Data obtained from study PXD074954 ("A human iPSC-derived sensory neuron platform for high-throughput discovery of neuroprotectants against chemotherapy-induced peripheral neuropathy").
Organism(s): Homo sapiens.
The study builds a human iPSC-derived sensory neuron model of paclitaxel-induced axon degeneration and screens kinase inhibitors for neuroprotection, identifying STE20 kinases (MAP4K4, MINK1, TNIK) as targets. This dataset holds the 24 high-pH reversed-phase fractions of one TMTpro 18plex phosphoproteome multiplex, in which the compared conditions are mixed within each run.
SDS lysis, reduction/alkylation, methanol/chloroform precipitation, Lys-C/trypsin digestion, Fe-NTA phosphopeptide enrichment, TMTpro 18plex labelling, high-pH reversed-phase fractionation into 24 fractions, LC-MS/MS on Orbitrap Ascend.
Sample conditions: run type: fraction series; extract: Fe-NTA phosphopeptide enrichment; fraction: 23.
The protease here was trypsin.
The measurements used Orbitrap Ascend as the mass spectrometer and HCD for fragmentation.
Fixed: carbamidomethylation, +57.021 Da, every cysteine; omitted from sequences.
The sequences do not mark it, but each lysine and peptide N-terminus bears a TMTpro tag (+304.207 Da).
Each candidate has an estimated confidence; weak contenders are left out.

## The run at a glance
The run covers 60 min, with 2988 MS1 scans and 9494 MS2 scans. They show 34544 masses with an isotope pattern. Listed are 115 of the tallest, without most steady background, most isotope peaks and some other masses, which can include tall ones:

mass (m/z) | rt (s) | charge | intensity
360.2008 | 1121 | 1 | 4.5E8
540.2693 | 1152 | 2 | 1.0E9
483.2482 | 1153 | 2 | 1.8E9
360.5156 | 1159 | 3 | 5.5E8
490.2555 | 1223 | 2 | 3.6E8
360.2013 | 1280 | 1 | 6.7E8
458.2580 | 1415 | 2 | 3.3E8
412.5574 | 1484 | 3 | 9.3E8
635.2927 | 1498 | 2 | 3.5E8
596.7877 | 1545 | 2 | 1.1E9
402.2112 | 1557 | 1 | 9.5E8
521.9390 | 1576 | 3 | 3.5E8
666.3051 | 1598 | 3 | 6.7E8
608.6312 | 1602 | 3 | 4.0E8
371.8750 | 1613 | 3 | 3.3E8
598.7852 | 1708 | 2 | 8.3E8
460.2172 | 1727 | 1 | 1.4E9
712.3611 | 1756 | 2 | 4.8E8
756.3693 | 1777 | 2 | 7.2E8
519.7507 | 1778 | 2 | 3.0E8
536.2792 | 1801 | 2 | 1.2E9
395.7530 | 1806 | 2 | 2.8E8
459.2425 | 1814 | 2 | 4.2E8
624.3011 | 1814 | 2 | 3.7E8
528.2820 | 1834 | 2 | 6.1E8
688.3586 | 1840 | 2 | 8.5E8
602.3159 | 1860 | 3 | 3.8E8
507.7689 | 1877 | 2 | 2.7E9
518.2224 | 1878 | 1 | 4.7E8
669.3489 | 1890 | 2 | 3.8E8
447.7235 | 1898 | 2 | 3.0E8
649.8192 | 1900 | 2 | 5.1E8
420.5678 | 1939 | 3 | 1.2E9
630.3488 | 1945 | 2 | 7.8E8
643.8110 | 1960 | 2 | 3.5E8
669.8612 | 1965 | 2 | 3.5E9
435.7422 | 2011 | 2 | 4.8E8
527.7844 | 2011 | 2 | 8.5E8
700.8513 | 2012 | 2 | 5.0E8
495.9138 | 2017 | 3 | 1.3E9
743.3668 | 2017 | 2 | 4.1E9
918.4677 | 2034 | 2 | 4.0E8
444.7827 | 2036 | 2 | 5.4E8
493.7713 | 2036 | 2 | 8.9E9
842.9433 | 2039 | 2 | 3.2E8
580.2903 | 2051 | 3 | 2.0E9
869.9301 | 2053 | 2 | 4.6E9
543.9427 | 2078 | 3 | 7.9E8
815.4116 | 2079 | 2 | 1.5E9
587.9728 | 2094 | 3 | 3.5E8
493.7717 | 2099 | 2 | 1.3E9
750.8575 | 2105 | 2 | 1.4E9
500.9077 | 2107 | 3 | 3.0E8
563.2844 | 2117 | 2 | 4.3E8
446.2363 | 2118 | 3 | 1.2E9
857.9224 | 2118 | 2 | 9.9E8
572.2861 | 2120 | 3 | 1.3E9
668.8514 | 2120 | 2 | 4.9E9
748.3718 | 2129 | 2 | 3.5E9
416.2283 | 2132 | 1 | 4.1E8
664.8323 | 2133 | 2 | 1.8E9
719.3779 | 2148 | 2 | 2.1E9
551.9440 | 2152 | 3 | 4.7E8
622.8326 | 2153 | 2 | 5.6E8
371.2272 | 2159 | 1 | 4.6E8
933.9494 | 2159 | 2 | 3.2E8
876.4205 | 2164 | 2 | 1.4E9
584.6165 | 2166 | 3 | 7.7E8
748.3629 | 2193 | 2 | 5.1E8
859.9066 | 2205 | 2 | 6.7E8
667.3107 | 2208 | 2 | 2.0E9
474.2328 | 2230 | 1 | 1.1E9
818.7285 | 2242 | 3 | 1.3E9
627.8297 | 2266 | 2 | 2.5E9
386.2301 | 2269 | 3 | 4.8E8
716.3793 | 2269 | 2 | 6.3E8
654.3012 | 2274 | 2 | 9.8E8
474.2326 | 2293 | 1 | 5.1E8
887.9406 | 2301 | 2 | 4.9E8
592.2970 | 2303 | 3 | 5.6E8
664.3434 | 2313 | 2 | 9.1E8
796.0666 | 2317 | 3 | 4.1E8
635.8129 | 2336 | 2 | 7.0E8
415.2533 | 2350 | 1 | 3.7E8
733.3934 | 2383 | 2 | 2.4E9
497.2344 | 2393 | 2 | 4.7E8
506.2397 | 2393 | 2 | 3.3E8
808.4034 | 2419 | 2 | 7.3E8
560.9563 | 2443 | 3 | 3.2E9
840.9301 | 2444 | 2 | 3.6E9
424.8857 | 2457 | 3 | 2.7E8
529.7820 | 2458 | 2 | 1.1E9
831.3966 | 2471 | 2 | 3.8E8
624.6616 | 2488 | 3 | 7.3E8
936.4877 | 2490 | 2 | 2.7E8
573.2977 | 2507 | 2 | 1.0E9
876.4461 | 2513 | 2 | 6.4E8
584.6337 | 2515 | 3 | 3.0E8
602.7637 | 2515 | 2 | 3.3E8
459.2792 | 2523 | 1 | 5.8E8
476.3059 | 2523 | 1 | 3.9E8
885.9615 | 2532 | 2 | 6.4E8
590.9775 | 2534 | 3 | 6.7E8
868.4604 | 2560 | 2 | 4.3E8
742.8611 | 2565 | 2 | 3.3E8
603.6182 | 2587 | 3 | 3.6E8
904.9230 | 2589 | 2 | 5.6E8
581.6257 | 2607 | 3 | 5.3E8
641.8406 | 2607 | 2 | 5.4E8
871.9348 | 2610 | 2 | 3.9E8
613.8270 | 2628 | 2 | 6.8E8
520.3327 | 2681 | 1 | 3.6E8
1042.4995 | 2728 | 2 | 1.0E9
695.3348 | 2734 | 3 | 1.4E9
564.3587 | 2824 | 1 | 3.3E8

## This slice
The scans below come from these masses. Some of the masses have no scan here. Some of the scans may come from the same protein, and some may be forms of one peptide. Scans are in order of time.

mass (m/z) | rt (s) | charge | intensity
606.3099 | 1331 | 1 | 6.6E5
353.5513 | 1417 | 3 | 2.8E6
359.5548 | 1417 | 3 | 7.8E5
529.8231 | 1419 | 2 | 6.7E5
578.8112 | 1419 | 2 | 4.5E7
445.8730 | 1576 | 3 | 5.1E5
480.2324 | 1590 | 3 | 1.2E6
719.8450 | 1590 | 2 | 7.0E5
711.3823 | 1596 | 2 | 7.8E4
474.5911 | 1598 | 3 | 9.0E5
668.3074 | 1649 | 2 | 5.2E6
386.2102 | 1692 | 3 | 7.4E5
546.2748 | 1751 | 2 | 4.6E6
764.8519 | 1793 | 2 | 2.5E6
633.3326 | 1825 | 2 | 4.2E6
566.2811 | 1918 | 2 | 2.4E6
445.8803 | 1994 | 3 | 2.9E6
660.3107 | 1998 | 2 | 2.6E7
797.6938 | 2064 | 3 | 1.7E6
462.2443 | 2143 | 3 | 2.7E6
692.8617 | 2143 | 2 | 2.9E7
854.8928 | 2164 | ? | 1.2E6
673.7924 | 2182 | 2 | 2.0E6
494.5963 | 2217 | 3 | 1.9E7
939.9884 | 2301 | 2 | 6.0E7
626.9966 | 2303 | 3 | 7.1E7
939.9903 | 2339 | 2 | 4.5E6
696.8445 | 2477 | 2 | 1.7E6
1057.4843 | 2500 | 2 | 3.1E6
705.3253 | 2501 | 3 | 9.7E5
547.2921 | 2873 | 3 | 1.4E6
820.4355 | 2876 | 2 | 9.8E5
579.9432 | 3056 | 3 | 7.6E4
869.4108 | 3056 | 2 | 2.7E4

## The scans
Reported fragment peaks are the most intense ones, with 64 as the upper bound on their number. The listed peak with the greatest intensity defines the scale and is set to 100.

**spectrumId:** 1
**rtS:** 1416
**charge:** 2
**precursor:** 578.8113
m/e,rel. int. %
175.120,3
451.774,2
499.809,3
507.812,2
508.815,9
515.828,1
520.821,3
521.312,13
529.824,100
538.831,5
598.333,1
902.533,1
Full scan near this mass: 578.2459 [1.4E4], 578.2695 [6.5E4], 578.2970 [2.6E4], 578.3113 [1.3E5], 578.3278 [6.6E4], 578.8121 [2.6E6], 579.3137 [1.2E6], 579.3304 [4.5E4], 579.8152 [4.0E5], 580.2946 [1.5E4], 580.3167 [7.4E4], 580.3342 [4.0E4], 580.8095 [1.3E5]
Fragment matches: 529.82 (p-H3PO4++), 175.12 (y1), 598.33 (y6-H3PO4)
Best match: RGPS(ph)VTR
Certainty: 0.65
Other candidates: RGPSVT(ph)R (0.25)

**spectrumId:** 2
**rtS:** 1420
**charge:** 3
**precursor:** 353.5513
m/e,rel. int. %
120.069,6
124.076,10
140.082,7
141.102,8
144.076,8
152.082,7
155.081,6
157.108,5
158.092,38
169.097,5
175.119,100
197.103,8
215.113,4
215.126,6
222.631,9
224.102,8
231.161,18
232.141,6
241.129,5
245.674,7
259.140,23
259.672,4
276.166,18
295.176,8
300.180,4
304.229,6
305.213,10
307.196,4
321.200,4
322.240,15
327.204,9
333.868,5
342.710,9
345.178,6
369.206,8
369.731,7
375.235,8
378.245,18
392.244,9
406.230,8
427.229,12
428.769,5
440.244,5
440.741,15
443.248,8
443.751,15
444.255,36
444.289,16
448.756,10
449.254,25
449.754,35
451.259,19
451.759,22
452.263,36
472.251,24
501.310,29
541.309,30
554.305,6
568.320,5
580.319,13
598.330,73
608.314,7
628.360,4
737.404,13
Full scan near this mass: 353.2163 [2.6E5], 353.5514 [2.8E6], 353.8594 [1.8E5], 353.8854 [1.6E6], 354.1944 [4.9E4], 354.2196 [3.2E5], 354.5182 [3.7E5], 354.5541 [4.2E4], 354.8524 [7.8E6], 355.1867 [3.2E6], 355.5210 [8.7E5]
Fragment matches: 175.12 (y1), 598.33 (y6), 158.09 (y1-NH3), 444.26 (y4), 541.31 (y5), 501.31 (b2-NH3), 259.14 (y2-NH3), 231.16 (b1++), 276.17 (y2), 580.32 (y6-H2O), 427.23 (y4-NH3), 305.21 (intact tag), 222.63 (y4++), 342.71 (b4++), 392.24 (b5++), 141.10 (internal S(-h2o)V-CO), 375.24 (y3), 224.10 (internal GPS(-h2o)), 155.08 (internal GP), 169.10 (internal S(-h2o)V), 157.11 (y1-H2O), 259.67 (b2++)
Best match: RGPS(-h2o)VTR
Certainty: 0.90

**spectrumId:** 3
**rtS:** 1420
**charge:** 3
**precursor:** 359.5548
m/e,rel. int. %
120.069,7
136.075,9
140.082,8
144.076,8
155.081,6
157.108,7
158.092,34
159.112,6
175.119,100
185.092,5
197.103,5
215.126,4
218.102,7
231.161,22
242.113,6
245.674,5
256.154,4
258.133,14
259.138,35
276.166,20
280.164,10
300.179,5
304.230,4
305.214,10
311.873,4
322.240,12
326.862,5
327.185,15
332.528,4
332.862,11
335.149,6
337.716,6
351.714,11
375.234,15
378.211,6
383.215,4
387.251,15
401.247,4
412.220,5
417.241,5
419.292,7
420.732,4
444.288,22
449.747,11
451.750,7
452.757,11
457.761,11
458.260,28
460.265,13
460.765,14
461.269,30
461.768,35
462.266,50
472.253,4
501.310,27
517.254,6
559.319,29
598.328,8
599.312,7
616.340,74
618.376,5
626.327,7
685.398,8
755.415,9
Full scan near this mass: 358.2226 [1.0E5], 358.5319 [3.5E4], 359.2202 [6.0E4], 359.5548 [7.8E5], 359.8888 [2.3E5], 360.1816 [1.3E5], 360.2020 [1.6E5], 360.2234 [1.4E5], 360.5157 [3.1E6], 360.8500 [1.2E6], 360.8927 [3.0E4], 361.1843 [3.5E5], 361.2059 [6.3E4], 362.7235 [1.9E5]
Compared with scan 2, this peptide measures about 18.01 Da heavier. Recurring here: scan 2's b1++, y1, y2 and y3. Shifted by that mass, divided by the ion's charge: scan 2's b4++ to 351.71, b5++ to 401.25, y4 to 462.27, y5 to 559.32, y6 to 616.34.
Fragment matches: 175.12 (y1), 616.34 (y6), 462.27 (y4), 259.14 (y2-NH3), 158.09 (y1-NH3), 559.32 (y5), 501.31 (b2-NH3), 231.16 (b1++), 276.17 (y2), 375.23 (y3), 351.71 (b4++), 280.16 (y5++), 305.21 (intact tag), 685.40 (b4-NH3), 598.33 (y6-H2O), 599.31 (y6-NH3), 157.11 (y1-H2O), 155.08 (internal GP), 242.11 (internal GPS), 185.09 (internal PS), 401.25 (b5++)
Best match: RGPSVTR
Certainty: 0.99

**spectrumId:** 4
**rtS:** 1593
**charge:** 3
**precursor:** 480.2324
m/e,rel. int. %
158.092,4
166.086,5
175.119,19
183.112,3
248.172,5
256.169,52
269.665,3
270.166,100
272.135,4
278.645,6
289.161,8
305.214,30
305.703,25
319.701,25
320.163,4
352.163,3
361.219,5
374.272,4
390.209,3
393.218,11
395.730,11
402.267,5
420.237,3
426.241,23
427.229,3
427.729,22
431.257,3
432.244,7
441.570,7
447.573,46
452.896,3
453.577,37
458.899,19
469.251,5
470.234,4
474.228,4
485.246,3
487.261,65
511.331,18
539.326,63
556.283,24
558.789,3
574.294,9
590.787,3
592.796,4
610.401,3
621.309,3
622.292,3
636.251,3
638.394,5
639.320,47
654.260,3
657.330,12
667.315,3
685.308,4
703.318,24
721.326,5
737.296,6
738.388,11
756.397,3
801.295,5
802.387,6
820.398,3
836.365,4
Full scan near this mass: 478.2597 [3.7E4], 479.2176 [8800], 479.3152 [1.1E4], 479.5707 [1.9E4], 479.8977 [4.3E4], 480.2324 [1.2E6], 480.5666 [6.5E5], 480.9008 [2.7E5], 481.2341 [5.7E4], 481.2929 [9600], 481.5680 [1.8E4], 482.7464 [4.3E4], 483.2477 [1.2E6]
Fragment matches: 270.17 (b2++), 487.26 (y4), 539.33 (b2), 447.57 (p-H3PO4+++), 305.21 (intact tag), 319.70 (b3++), 703.32 (y6-H3PO4), 556.28 (y5-H3PO4), 427.73 (b5-H3PO4++), 175.12 (y1), 458.90 (p-CH4SO+++), 511.33 (a2), 393.22 (b4++), 289.16 (y2), 802.39 (y7-H3PO4), 737.30 (y6-CH4SO), 278.65 (y5-H3PO4++), 402.27 (b1), 638.39 (b3), 469.25 (y4-H2O), 801.30 (y6), 374.27 (a1), 470.23 (y4-NH3), 474.23 (p-H2O+++), 272.14 (y2-NH3), 158.09 (y1-NH3), 836.37 (y7-CH4SO), 390.21 (y3), 636.25 (y5-H2O), 352.16 (y6-H3PO4++), 610.40 (a3), 654.26 (y5)
Best match: PHVM(ox)S(ph)PTNR
Certainty: 0.99

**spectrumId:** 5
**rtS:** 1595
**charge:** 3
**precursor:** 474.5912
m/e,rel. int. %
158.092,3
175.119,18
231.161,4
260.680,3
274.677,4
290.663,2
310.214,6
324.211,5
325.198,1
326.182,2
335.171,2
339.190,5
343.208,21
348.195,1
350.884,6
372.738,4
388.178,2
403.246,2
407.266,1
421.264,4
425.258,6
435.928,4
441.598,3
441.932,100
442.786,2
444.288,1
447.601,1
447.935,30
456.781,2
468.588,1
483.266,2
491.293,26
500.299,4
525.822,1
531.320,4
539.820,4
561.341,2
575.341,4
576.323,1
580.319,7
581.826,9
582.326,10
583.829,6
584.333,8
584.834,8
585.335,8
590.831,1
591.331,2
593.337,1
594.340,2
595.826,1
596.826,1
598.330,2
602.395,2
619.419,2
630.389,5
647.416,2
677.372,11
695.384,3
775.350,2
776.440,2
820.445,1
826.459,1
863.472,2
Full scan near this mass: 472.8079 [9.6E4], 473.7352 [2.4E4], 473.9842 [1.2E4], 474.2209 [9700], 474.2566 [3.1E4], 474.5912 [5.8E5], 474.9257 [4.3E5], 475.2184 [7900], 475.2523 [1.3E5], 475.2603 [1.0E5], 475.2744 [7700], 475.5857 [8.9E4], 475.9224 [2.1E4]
Fragment matches: 441.93 (p-H3PO4+++), 491.29 (b7-H3PO4++), 343.21 (y3), 175.12 (y1), 677.37 (y7-H3PO4), 580.32 (y6-H3PO4), 339.19 (y7-H3PO4++), 630.39 (b3-NH3), 324.21 (b3++), 274.68 (b2++), 231.16 (b1++), 531.32 (b2-NH3), 421.26 (b5++), 575.34 (b9-H3PO4++), 372.74 (b4++), 539.82 (b8-H3PO4++), 158.09 (y1-NH3), 647.42 (b3), 776.44 (y8-H3PO4), 863.47 (y9-H3PO4), 326.18 (y3-NH3), 775.35 (y7), 619.42 (a3), 290.66 (y6-H3PO4++), 456.78 (b6++), 388.18 (y7++), 483.27 (y5-H3PO4), 325.20 (y3-H2O), 468.59 (p-H2O+++)
Best match: RSVPPAS(ph)PAR
Certainty: 0.99

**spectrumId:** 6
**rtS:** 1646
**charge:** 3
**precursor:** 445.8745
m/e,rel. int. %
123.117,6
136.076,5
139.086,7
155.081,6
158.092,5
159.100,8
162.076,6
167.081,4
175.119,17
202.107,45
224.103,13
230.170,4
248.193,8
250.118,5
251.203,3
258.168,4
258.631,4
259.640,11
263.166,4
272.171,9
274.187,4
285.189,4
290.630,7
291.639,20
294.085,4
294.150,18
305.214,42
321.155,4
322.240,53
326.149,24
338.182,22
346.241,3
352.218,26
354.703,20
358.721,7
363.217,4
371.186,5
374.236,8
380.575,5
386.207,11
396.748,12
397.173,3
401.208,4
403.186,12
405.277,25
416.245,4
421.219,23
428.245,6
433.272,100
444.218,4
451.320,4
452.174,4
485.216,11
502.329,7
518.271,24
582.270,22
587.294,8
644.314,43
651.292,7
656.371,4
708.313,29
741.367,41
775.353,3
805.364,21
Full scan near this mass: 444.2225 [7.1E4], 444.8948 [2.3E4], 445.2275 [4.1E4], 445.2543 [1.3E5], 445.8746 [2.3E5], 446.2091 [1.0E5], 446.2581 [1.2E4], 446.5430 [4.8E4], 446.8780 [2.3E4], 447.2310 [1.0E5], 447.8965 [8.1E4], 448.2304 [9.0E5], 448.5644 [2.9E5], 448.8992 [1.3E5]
Fragment matches: 433.27 (b1), 305.21 (intact tag), 708.31 (y6-H3PO4), 405.28 (a1), 518.27 (y4-CH4SO), 326.15 (y5-H3PO4++), 421.22 (y3-CH4SO), 582.27 (y4), 338.18 (y2), 805.36 (y7-H3PO4), 291.64 (y4++), 175.12 (y1), 403.19 (y7-H3PO4++), 259.64 (y4-CH4SO++), 485.22 (y3), 651.29 (y5-H3PO4), 502.33 (a2), 158.09 (y1-NH3), 136.08 (Imm-Y), 656.37 (b4-H3PO4), 452.17 (y7++), 321.16 (y2-NH3)
Best match: QPGS(ph)PM(ox)YR
Certainty: 0.99

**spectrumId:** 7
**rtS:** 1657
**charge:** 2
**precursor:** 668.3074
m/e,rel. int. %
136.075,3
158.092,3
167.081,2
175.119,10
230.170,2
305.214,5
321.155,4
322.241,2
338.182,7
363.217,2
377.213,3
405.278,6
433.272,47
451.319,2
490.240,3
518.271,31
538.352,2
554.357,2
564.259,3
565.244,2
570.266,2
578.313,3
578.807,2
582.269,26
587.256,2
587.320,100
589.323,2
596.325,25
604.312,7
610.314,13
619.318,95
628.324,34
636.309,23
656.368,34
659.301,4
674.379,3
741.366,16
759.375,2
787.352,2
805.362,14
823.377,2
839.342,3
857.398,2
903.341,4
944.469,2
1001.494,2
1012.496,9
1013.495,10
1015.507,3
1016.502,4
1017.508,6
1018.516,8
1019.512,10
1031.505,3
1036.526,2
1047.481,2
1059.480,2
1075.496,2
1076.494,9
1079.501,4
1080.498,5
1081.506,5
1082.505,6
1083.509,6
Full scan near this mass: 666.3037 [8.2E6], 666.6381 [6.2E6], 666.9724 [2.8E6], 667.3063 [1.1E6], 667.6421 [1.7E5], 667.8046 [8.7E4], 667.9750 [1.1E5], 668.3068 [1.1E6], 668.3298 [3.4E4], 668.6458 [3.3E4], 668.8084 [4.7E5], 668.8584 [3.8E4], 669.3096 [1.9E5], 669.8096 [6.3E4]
The same neutral mass as scan 6, in a different charge state and at about the same time. Shared peaks include scan 6's b1, y1, y2 and y4.
Fragment matches: 619.32 (p-H3PO4++), 433.27 (b1), 656.37 (b4-H3PO4), 518.27 (y4-CH4SO), 582.27 (y4), 636.31 (p-CH4SO++), 805.36 (y7-H3PO4), 175.12 (y1), 338.18 (y2), 405.28 (a1), 305.21 (intact tag), 903.34 (y7), 321.16 (y2-NH3), 659.30 (p-H2O++), 136.08 (Imm-Y), 564.26 (y4-H2O), 158.09 (y1-NH3), 839.34 (y7-CH4SO), 565.24 (y4-NH3)
Best match: QPGS(ph)PM(ox)YR
Certainty: 0.98

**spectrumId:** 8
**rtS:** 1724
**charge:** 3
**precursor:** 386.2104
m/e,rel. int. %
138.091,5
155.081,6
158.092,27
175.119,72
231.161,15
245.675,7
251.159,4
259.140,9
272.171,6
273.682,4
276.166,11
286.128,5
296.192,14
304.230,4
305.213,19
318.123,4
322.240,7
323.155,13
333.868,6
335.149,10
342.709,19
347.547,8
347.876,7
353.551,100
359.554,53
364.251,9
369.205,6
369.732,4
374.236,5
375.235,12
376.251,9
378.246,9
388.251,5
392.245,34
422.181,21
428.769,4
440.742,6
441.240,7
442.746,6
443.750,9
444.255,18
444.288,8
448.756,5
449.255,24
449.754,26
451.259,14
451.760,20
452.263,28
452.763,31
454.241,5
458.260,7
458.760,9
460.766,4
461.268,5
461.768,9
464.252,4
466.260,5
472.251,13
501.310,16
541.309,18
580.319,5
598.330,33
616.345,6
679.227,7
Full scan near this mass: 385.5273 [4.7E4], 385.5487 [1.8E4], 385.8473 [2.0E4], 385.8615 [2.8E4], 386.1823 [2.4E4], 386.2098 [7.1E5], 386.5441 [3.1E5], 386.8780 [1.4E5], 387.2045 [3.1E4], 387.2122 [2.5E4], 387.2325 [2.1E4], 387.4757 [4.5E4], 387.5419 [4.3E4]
Against scan 3, this peptide measures about 79.97 Da heavier. Shared peaks include that scan's b1++, y1, y2 and y3.
Fragment matches: 353.55 (p-H3PO4+++), 175.12 (y1), 392.25 (b5-H3PO4++), 598.33 (y6-H3PO4), 158.09 (y1-NH3), 305.21 (intact tag), 342.71 (b4-H3PO4++), 444.26 (y4-H3PO4), 541.31 (y5-H3PO4), 501.31 (b2-NH3), 231.16 (b1++), 375.24 (y3), 276.17 (y2), 259.14 (y2-NH3), 155.08 (internal GP), 251.16 (b2-NH3++)
Best match: RGPS(ph)VTR
Certainty: 0.99

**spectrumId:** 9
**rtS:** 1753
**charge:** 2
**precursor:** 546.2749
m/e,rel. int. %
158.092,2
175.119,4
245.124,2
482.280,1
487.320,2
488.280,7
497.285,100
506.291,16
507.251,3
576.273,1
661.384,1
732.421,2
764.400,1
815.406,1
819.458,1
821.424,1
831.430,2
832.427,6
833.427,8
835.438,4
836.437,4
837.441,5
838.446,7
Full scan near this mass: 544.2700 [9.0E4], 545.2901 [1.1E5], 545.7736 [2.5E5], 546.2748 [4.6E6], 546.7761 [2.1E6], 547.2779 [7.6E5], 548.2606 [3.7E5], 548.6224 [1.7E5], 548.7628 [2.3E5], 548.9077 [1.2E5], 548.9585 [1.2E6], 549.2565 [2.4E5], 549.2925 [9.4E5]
Fragment matches: 497.29 (p-H3PO4++), 175.12 (y1), 507.25 (y5), 732.42 (b5-H3PO4), 487.32 (b2-H3PO4), 245.12 (y2-NH3), 158.09 (y1-NH3), 661.38 (b4-H3PO4), 819.46 (b6-H3PO4), 576.27 (y6-H3PO4)
Best match: LS(ph)SSASR
Certainty: 0.99

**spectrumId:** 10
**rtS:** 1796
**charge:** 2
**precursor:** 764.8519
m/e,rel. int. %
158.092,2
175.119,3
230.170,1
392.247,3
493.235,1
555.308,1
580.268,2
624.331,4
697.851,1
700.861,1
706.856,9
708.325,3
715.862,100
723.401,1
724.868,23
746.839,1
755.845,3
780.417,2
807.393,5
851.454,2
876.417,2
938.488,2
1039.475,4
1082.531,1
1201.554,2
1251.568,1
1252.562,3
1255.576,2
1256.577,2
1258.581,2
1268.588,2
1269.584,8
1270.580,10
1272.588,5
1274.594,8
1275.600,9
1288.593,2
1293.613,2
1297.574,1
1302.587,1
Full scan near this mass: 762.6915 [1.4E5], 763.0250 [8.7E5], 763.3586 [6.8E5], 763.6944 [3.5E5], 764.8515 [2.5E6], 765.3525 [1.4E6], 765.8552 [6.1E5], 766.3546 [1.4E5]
Fragment matches: 715.86 (p-H3PO4++), 807.39 (y9), 624.33 (b3-H3PO4), 1039.48 (y11-H3PO4), 708.33 (y8), 392.25 (b1), 755.85 (p-H2O++), 175.12 (y1), 876.42 (y10-H3PO4), 580.27 (y6), 780.42 (b5-H3PO4), 851.45 (b6-H3PO4), 938.49 (b7-H3PO4), 158.09 (y1-NH3), 723.40 (b4-H3PO4), 493.24 (y5), 555.31 (b2)
Best match: SYS(ph)VGASGSSSR
Certainty: 0.99

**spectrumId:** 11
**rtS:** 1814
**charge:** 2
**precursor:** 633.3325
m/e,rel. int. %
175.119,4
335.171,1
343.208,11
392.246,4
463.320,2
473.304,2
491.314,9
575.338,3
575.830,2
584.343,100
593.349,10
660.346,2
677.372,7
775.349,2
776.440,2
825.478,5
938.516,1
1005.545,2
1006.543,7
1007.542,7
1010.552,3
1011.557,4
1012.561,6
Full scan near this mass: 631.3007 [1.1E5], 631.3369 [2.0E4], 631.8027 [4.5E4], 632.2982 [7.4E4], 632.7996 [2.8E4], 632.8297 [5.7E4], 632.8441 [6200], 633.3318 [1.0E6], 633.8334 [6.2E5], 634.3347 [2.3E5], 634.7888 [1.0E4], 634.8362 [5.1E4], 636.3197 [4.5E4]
Compared with scan 5, this peptide measures about 156.10 Da lighter. Shared peaks include that scan's y1, y3 and y7. Shifted by that mass: that scan's b3 to 491.31 (b2 here).
Fragment matches: 584.34 (p-H3PO4++), 343.21 (y3), 491.31 (b2), 677.37 (y7-H3PO4), 825.48 (b6-H3PO4), 392.25 (b1), 175.12 (y1), 775.35 (y7), 473.30 (b2-H2O), 463.32 (a2), 776.44 (y8-H3PO4)
Best match: SVPPAS(ph)PAR
Certainty: 0.99

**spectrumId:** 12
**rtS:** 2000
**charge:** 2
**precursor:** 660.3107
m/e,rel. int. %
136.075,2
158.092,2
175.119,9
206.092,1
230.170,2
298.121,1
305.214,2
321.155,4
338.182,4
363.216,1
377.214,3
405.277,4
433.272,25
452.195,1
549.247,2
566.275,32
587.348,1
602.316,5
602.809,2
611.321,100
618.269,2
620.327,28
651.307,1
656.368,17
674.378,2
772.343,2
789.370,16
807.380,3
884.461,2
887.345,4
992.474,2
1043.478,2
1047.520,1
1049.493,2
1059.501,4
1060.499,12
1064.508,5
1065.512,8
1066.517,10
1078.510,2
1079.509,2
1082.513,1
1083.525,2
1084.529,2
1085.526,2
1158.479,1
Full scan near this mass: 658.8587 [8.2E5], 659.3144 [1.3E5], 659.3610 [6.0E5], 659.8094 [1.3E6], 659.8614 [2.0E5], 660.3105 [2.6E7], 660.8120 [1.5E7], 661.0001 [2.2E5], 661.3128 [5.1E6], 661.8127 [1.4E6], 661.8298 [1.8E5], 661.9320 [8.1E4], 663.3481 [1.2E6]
Compared with scan 7, this peptide measures about 15.99 Da lighter. Recurring here: that scan's b1, y1 and y2. Moved by the same mass: that scan's y4 to 566.28, y7 to 887.35.
Fragment matches: 611.32 (p-H3PO4++), 566.28 (y4), 433.27 (b1), 656.37 (b4-H3PO4), 789.37 (y7-H3PO4), 175.12 (y1), 405.28 (a1), 321.16 (y2-NH3), 338.18 (y2), 887.35 (y7), 884.46 (b6-H3PO4), 136.08 (Imm-Y), 158.09 (y1-NH3), 549.25 (y4-NH3), 305.21 (intact tag), 587.35 (b3), 651.31 (p-H2O++), 452.20 (y3-NH3), 1047.52 (b7-H3PO4)
Best match: QPGS(ph)PMYR
Certainty: 0.99

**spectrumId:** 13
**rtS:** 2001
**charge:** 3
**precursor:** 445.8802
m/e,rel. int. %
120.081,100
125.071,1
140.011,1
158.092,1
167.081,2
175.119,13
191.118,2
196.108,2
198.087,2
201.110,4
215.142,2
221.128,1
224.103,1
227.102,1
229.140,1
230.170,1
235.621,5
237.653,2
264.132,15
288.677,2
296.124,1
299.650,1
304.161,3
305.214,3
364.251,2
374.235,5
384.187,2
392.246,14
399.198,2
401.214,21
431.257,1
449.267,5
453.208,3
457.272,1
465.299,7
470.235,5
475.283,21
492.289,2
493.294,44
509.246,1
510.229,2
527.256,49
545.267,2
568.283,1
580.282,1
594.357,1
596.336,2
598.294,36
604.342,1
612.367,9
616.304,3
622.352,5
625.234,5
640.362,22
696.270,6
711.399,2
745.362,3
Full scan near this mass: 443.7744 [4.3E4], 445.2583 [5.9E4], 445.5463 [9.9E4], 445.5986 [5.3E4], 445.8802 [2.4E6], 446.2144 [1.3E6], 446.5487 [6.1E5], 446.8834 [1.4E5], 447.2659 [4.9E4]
Fragment matches: 120.08 (Imm-F), 527.26 (y5-H3PO4), 493.29 (b2), 598.29 (y6-H3PO4), 640.36 (b3), 475.28 (b2-H2O), 401.21 (y3), 264.13 (y5-H3PO4++), 392.25 (b1), 175.12 (y1), 612.37 (a3), 465.30 (a2), 696.27 (y6), 470.24 (y4-H3PO4), 235.62 (y4-H3PO4++), 625.23 (y5), 622.35 (b3-H2O), 201.11 (y3++), 304.16 (y2), 745.36 (y7-H3PO4), 305.21 (intact tag), 384.19 (y3-NH3), 711.40 (b4), 364.25 (a1), 299.65 (y6-H3PO4++), 227.10 (internal PE), 158.09 (y1-NH3)
Best match: STFAGS(ph)PER
Certainty: 0.99

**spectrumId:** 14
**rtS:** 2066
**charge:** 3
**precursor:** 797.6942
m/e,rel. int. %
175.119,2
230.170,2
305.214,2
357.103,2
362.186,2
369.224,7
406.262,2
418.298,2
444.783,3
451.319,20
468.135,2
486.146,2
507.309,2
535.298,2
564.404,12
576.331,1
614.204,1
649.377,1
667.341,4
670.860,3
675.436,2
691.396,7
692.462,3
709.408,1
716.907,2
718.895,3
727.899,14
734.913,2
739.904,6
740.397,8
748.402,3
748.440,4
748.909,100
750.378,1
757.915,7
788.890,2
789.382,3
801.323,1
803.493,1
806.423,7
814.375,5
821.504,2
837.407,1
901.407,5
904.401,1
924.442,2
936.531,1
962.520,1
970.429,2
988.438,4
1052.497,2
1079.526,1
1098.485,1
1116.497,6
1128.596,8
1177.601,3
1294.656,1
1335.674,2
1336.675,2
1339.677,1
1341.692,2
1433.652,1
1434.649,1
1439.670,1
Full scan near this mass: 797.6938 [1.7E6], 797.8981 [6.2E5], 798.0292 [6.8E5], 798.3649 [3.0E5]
Fragment matches: 451.32 (y1), 564.40 (y2), 1116.50 (b7), 814.38 (b4), 901.41 (b5), 988.44 (b6), 667.34 (b3), 692.46 (y3), 1177.60 (y8-H3PO4), 675.44 (y3-NH3), 406.26 (b1), 507.31 (b2), 305.21 (intact tag), 821.50 (y4), 970.43 (b6-H2O), 1052.50 (b7-CH4SO), 924.44 (b6-CH4SO), 1098.49 (b7-H2O), 837.41 (b5-CH4SO), 750.38 (b4-CH4SO), 936.53 (y5), 803.49 (y4-H2O)
Best match: TTCM(ox)SSQGS(ph)DDEQIK
Certainty: 0.99

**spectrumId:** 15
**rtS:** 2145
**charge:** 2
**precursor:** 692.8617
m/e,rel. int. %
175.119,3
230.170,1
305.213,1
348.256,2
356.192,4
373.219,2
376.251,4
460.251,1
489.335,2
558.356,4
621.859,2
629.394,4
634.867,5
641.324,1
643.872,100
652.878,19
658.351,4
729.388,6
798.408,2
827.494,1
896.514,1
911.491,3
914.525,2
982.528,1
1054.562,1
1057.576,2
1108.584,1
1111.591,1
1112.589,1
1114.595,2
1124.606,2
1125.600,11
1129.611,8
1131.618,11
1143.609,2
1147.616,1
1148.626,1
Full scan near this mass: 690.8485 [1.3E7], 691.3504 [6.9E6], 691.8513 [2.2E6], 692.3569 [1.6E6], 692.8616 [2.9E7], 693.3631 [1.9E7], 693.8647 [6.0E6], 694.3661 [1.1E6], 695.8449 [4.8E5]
Fragment matches: 643.87 (p-H3PO4++), 729.39 (y7), 629.39 (b4-H3PO4), 376.25 (b1), 658.35 (y6), 558.36 (b3-H3PO4), 356.19 (y3-NH3), 911.49 (y9-H3PO4), 175.12 (y1), 373.22 (y3), 798.41 (y8-H3PO4), 914.53 (b7-H3PO4), 489.34 (b2), 348.26 (a1), 641.32 (y6-NH3), 460.25 (y4), 827.49 (b6-H3PO4), 305.21 (intact tag)
Best match: AIS(ph)APTSPTR
Certainty: 0.99

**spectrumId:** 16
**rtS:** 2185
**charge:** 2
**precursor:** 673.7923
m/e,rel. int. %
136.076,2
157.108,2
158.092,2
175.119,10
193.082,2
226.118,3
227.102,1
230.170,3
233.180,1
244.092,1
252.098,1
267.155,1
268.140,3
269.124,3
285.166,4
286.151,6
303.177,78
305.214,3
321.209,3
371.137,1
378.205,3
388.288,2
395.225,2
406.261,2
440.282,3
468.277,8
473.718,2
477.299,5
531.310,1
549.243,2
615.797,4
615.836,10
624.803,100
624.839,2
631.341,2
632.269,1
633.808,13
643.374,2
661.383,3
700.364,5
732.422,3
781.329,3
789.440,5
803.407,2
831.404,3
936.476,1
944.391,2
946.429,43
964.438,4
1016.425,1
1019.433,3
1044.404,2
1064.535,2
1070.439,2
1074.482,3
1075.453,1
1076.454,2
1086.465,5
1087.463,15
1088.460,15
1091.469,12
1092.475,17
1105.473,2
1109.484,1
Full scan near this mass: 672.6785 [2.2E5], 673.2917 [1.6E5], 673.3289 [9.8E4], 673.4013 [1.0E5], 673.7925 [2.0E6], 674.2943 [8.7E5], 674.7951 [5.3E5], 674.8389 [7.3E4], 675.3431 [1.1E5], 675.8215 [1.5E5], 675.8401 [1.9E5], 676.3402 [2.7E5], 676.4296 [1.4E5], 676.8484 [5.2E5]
Fragment matches: 624.80 (p-H3PO4++), 303.18 (y2), 946.43 (b5-H3PO4), 175.12 (y1), 468.28 (b1), 286.15 (y2-NH3), 700.36 (b3-H3PO4), 285.17 (y2-H2O), 781.33 (y6-H3PO4), 305.21 (intact tag), 831.40 (b4-H3PO4), 1074.48 (b6-H3PO4), 440.28 (a1), 158.09 (y1-NH3), 631.34 (b2), 549.24 (y4), 136.08 (Imm-Y), 157.11 (y1-H2O), 1044.40 (b5), 244.09 (internal DQ)
Best match: YYS(ph)MDQR
Certainty: 0.99

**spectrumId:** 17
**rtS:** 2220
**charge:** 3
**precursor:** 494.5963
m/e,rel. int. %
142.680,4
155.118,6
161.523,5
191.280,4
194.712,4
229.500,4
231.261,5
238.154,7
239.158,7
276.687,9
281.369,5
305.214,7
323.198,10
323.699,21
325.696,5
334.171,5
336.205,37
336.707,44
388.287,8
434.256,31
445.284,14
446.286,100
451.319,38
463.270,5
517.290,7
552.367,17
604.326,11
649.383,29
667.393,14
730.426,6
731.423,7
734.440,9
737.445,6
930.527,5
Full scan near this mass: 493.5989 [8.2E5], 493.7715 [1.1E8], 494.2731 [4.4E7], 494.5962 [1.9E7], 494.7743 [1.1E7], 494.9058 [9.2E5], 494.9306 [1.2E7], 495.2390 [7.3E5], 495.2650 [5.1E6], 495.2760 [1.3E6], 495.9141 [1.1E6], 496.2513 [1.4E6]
Fragment matches: 451.32 (y1), 434.26 (b1), 649.38 (y3-H2O), 552.37 (y2), 667.39 (y3), 604.33 (b3-H3PO4), 276.69 (y2++), 517.29 (b2-H3PO4), 305.21 (intact tag)
Best match: ET(ph)SLDTK
Certainty: 0.55
Other candidates: ETS(ph)LDTK (0.45)

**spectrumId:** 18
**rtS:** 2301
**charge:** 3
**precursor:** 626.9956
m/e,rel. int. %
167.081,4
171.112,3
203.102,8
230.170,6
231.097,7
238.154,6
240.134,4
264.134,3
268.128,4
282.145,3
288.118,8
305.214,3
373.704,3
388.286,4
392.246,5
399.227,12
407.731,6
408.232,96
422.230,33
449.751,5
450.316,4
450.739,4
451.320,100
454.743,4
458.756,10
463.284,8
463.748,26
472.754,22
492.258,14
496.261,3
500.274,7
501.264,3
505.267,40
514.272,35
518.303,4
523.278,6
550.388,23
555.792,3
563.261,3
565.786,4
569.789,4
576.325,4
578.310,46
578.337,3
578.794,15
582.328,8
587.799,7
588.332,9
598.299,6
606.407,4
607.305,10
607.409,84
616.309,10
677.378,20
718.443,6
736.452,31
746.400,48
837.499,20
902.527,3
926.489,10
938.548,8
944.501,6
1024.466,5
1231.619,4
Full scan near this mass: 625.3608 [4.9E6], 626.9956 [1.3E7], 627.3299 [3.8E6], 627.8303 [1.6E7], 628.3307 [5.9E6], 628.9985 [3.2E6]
Fragment matches: 451.32 (y1), 607.41 (y3), 746.40 (b5-H3PO4), 578.31 (b3), 736.45 (y4), 550.39 (y2), 677.38 (b4), 837.50 (y5), 288.12 (internal TEG), 938.55 (y6), 203.10 (internal TT), 463.28 (b2), 231.10 (internal TE), 718.44 (y4-H2O), 944.50 (b7-H3PO4), 392.25 (b1), 1024.47 (b7-H2O), 1231.62 (b10-H3PO4), 518.30 (y7++), 305.21 (intact tag)
Best match: SADVS(ph)PTTEGVK
Certainty: 0.99

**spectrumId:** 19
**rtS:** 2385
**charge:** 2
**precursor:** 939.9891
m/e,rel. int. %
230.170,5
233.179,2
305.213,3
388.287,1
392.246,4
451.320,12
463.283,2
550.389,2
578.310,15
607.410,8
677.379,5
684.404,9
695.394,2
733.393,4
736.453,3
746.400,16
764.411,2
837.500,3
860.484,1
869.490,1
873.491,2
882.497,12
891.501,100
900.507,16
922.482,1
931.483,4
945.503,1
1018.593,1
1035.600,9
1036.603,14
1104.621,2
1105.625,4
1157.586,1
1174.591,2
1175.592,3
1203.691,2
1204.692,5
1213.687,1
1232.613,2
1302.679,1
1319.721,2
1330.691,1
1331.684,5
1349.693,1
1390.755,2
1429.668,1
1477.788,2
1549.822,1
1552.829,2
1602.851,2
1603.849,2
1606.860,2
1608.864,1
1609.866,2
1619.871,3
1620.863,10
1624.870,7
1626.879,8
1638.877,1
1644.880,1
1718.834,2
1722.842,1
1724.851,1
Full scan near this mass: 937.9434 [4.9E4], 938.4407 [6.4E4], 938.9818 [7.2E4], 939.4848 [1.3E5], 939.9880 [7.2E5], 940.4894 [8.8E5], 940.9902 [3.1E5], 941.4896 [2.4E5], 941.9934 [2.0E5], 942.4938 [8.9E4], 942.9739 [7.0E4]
Same neutral mass as scan 18, in a different charge state. Recurring here: scan 18's b2, b3, b4, y1, y2, y3, y4 and y5.
Fragment matches: 746.40 (b5-H3PO4), 578.31 (b3), 451.32 (y1), 1035.60 (y7), 607.41 (y3), 677.38 (b4), 931.48 (p-NH3++), 392.25 (b1), 837.50 (y5), 305.21 (intact tag), 736.45 (y4), 463.28 (b2), 1203.69 (y9-H3PO4), 1104.62 (y8-H3PO4), 550.39 (y2), 1174.59 (b9-H3PO4), 1330.69 (b11-H3PO4)
Best match: SADVS(ph)PTTEGVK
Certainty: 0.98

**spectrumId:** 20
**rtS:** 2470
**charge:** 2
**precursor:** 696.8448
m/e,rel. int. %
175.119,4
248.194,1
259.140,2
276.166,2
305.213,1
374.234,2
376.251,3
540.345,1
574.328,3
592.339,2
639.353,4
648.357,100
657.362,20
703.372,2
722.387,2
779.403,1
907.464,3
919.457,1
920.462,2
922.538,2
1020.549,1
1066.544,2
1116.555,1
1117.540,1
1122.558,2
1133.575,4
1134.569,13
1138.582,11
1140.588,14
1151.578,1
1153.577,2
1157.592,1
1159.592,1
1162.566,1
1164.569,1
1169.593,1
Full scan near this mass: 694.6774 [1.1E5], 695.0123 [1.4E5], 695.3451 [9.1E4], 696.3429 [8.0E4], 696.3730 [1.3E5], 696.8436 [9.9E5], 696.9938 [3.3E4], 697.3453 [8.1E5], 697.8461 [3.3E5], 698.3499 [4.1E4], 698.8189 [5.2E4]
Fragment matches: 175.12 (y1), 574.33 (y5), 376.25 (b1), 592.34 (b3-H3PO4), 703.37 (y6), 259.14 (y2-NH3), 276.17 (y2), 305.21 (intact tag), 919.46 (y8-H3PO4)
Best match: AFS(ph)EGQITR
Certainty: 0.90

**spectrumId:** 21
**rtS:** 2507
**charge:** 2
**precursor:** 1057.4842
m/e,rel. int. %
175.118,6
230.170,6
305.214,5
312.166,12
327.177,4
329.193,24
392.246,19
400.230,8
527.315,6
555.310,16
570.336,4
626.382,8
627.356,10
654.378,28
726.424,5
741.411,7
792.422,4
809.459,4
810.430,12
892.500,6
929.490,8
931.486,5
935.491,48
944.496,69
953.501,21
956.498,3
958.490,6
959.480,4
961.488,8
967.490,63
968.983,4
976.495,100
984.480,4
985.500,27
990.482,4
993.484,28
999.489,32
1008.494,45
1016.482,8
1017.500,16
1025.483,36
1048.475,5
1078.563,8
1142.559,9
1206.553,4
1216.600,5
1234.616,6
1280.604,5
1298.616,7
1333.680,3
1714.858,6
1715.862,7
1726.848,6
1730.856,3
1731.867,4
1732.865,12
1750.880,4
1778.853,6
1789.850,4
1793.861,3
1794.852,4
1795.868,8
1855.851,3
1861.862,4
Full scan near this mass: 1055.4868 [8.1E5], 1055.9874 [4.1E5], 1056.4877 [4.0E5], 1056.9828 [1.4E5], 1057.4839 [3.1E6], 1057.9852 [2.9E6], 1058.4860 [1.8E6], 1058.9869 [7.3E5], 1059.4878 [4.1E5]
Fragment matches: 1008.49 (p-H3PO4++), 1025.48 (p-CH4SO++), 654.38 (b3), 329.19 (y3), 392.25 (b1), 555.31 (b2), 312.17 (y3-NH3), 810.43 (b5-H3PO4), 627.36 (y7), 1142.56 (y12-CH4SO), 400.23 (y4), 626.38 (a3), 741.41 (b4), 175.12 (y1), 527.32 (a2), 1048.48 (p-H2O++), 305.21 (intact tag), 726.42 (y8), 809.46 (y9-CH4SO), 1206.55 (y12), 570.34 (y6), 956.50 (y10-CH4SO)
Best match: SYVSS(ph)GEM(ox)M(ox)VGGLAPGR
Certainty: 0.95

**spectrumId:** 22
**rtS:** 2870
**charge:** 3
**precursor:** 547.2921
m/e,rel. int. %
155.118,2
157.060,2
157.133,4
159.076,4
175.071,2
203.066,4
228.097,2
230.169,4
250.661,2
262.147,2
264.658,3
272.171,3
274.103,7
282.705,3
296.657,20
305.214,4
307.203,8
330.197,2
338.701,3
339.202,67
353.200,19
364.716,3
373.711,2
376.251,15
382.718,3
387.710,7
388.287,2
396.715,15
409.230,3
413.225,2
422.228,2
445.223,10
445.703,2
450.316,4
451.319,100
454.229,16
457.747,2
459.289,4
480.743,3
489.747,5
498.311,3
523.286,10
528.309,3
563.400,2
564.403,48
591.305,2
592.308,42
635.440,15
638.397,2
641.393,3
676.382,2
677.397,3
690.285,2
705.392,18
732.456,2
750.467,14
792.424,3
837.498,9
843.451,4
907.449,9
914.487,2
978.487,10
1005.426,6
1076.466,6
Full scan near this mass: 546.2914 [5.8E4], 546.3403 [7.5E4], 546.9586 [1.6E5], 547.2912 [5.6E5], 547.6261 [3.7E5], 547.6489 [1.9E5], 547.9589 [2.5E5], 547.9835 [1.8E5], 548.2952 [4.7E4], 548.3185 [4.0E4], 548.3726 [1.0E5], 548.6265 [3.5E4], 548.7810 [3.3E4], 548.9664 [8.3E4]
Fragment matches: 451.32 (y1), 564.40 (y2), 592.31 (b3-H3PO4), 705.39 (b4-H3PO4), 376.25 (b1), 635.44 (y3), 750.47 (y4), 978.49 (b7-H3PO4), 523.29 (b2), 907.45 (b6-H3PO4), 837.50 (y5), 274.10 (internal SDA), 1005.43 (b6), 1076.47 (b7), 203.07 (internal SD), 459.29 (b2-CH4SO), 305.21 (intact tag), 282.71 (y2++), 792.42 (b5-H3PO4), 690.29 (b3), 175.07 (internal SD-CO), 732.46 (y4-H2O)
Best match: AM(ox)S(ph)LSDALK
Certainty: 0.99

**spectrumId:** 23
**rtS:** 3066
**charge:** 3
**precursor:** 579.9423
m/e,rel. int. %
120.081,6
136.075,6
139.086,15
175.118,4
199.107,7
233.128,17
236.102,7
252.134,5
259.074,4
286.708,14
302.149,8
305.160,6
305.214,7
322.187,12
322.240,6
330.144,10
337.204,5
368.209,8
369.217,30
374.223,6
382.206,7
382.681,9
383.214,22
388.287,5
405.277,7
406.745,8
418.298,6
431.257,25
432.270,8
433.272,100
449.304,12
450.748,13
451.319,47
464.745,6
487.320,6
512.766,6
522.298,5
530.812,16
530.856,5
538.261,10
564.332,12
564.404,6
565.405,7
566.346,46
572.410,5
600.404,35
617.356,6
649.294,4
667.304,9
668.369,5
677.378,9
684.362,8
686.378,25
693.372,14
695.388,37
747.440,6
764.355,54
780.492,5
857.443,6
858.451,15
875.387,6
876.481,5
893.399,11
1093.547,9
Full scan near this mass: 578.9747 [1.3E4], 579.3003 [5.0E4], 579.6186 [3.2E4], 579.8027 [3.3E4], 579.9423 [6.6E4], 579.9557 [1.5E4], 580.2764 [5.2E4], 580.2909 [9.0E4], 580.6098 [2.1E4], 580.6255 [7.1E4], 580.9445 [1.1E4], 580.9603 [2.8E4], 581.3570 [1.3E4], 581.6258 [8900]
Fragment matches: 764.36 (y6), 600.40 (b3-H3PO4), 322.19 (y2), 893.40 (y7), 538.26 (y4), 667.30 (y5), 382.68 (y6++), 305.21 (intact tag), 305.16 (y2-NH3), 747.44 (b4-H3PO4), 418.30 (b1), 487.32 (b2-H3PO4), 875.39 (y7-H2O), 120.08 (Imm-F), 876.48 (b5-H3PO4), 175.12 (y1), 649.29 (y5-H2O)
Best match: LS(ph)LM(ox)EPESEFR
Certainty: 0.99

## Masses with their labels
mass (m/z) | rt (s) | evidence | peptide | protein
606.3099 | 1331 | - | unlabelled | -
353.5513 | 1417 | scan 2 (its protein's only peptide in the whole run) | RGPS(-h2o)VTR | CLCN2 (rests on one peptide)
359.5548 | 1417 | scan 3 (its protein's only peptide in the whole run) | RGPSVTR | CLCN2 (rests on one peptide)
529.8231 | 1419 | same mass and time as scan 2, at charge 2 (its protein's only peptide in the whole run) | RGPS(-h2o)VTR | CLCN2 (rests on one peptide)
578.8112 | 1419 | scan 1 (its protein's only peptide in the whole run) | RGPS(ph)VTR (site uncertain) | CLCN2 (rests on one peptide)
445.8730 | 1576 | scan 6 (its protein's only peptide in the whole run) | QPGS(ph)PM(ox)YR | USP36 (rests on one peptide)
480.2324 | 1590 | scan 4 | PHVM(ox)S(ph)PTNR | RERE
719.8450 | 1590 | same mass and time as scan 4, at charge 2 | PHVM(ox)S(ph)PTNR | RERE
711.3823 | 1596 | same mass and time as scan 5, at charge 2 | RSVPPAS(ph)PAR | SCARF2
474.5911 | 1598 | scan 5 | RSVPPAS(ph)PAR | SCARF2
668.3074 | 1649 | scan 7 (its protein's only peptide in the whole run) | QPGS(ph)PM(ox)YR | USP36 (rests on one peptide)
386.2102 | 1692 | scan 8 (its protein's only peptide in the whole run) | RGPS(ph)VTR | CLCN2 (rests on one peptide)
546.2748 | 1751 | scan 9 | LS(ph)SSASR | YTHDC1
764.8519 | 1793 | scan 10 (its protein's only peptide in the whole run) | SYS(ph)VGASGSSSR | CPSF7 (rests on one peptide)
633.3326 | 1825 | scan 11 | SVPPAS(ph)PAR | SCARF2
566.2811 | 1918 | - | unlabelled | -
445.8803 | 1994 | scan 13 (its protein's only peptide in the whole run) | STFAGS(ph)PER | CWF19L2 (rests on one peptide)
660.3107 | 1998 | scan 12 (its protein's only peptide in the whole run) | QPGS(ph)PMYR | USP36 (rests on one peptide)
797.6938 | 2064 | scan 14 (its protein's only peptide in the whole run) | TTCM(ox)SSQGS(ph)DDEQIK | SEPTIN10 (rests on one peptide)
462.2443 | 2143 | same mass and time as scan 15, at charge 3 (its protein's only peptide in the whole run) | AIS(ph)APTSPTR | MIEF1 (rests on one peptide)
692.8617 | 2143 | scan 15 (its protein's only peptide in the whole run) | AIS(ph)APTSPTR | MIEF1 (rests on one peptide)
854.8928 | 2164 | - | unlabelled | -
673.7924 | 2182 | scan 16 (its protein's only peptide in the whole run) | YYS(ph)MDQR | R3HDM2 (rests on one peptide)
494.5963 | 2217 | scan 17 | ET(ph)SLDTK (site uncertain) | GFAP
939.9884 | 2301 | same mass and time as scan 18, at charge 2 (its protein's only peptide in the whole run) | SADVS(ph)PTTEGVK | TRIM2 (rests on one peptide)
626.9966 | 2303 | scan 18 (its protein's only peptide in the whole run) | SADVS(ph)PTTEGVK | TRIM2 (rests on one peptide)
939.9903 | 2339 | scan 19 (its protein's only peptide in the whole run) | SADVS(ph)PTTEGVK | TRIM2 (rests on one peptide)
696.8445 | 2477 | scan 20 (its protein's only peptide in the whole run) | AFS(ph)EGQITR | CDCA7L (rests on one peptide)
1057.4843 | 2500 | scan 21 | SYVSS(ph)GEM(ox)M(ox)VGGLAPGR | GFAP
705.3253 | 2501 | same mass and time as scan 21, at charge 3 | SYVSS(ph)GEM(ox)M(ox)VGGLAPGR | GFAP
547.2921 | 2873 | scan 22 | AM(ox)S(ph)LSDALK | PLIN1
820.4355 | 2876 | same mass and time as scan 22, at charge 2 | AM(ox)S(ph)LSDALK | PLIN1
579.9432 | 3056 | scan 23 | LS(ph)LM(ox)EPESEFR | PLIN1
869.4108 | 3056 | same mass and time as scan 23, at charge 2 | LS(ph)LM(ox)EPESEFR | PLIN1

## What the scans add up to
- Scans 5 and 11: 2 peptides of Scavenger receptor class F member 2 (SCARF2, Q96GP6). These scans cover residues 810-819 of its 871 residues.
- Scans 17 and 21: 2 peptides of Glial fibrillary acidic protein (GFAP, P14136). These scans cover residues 13-29 and 391-397 of its 432 residues.
- Scans 22 and 23: 2 peptides of Perilipin-1 (PLIN1, O60240). These scans cover residues 380-388 and 407-417 of its 522 residues.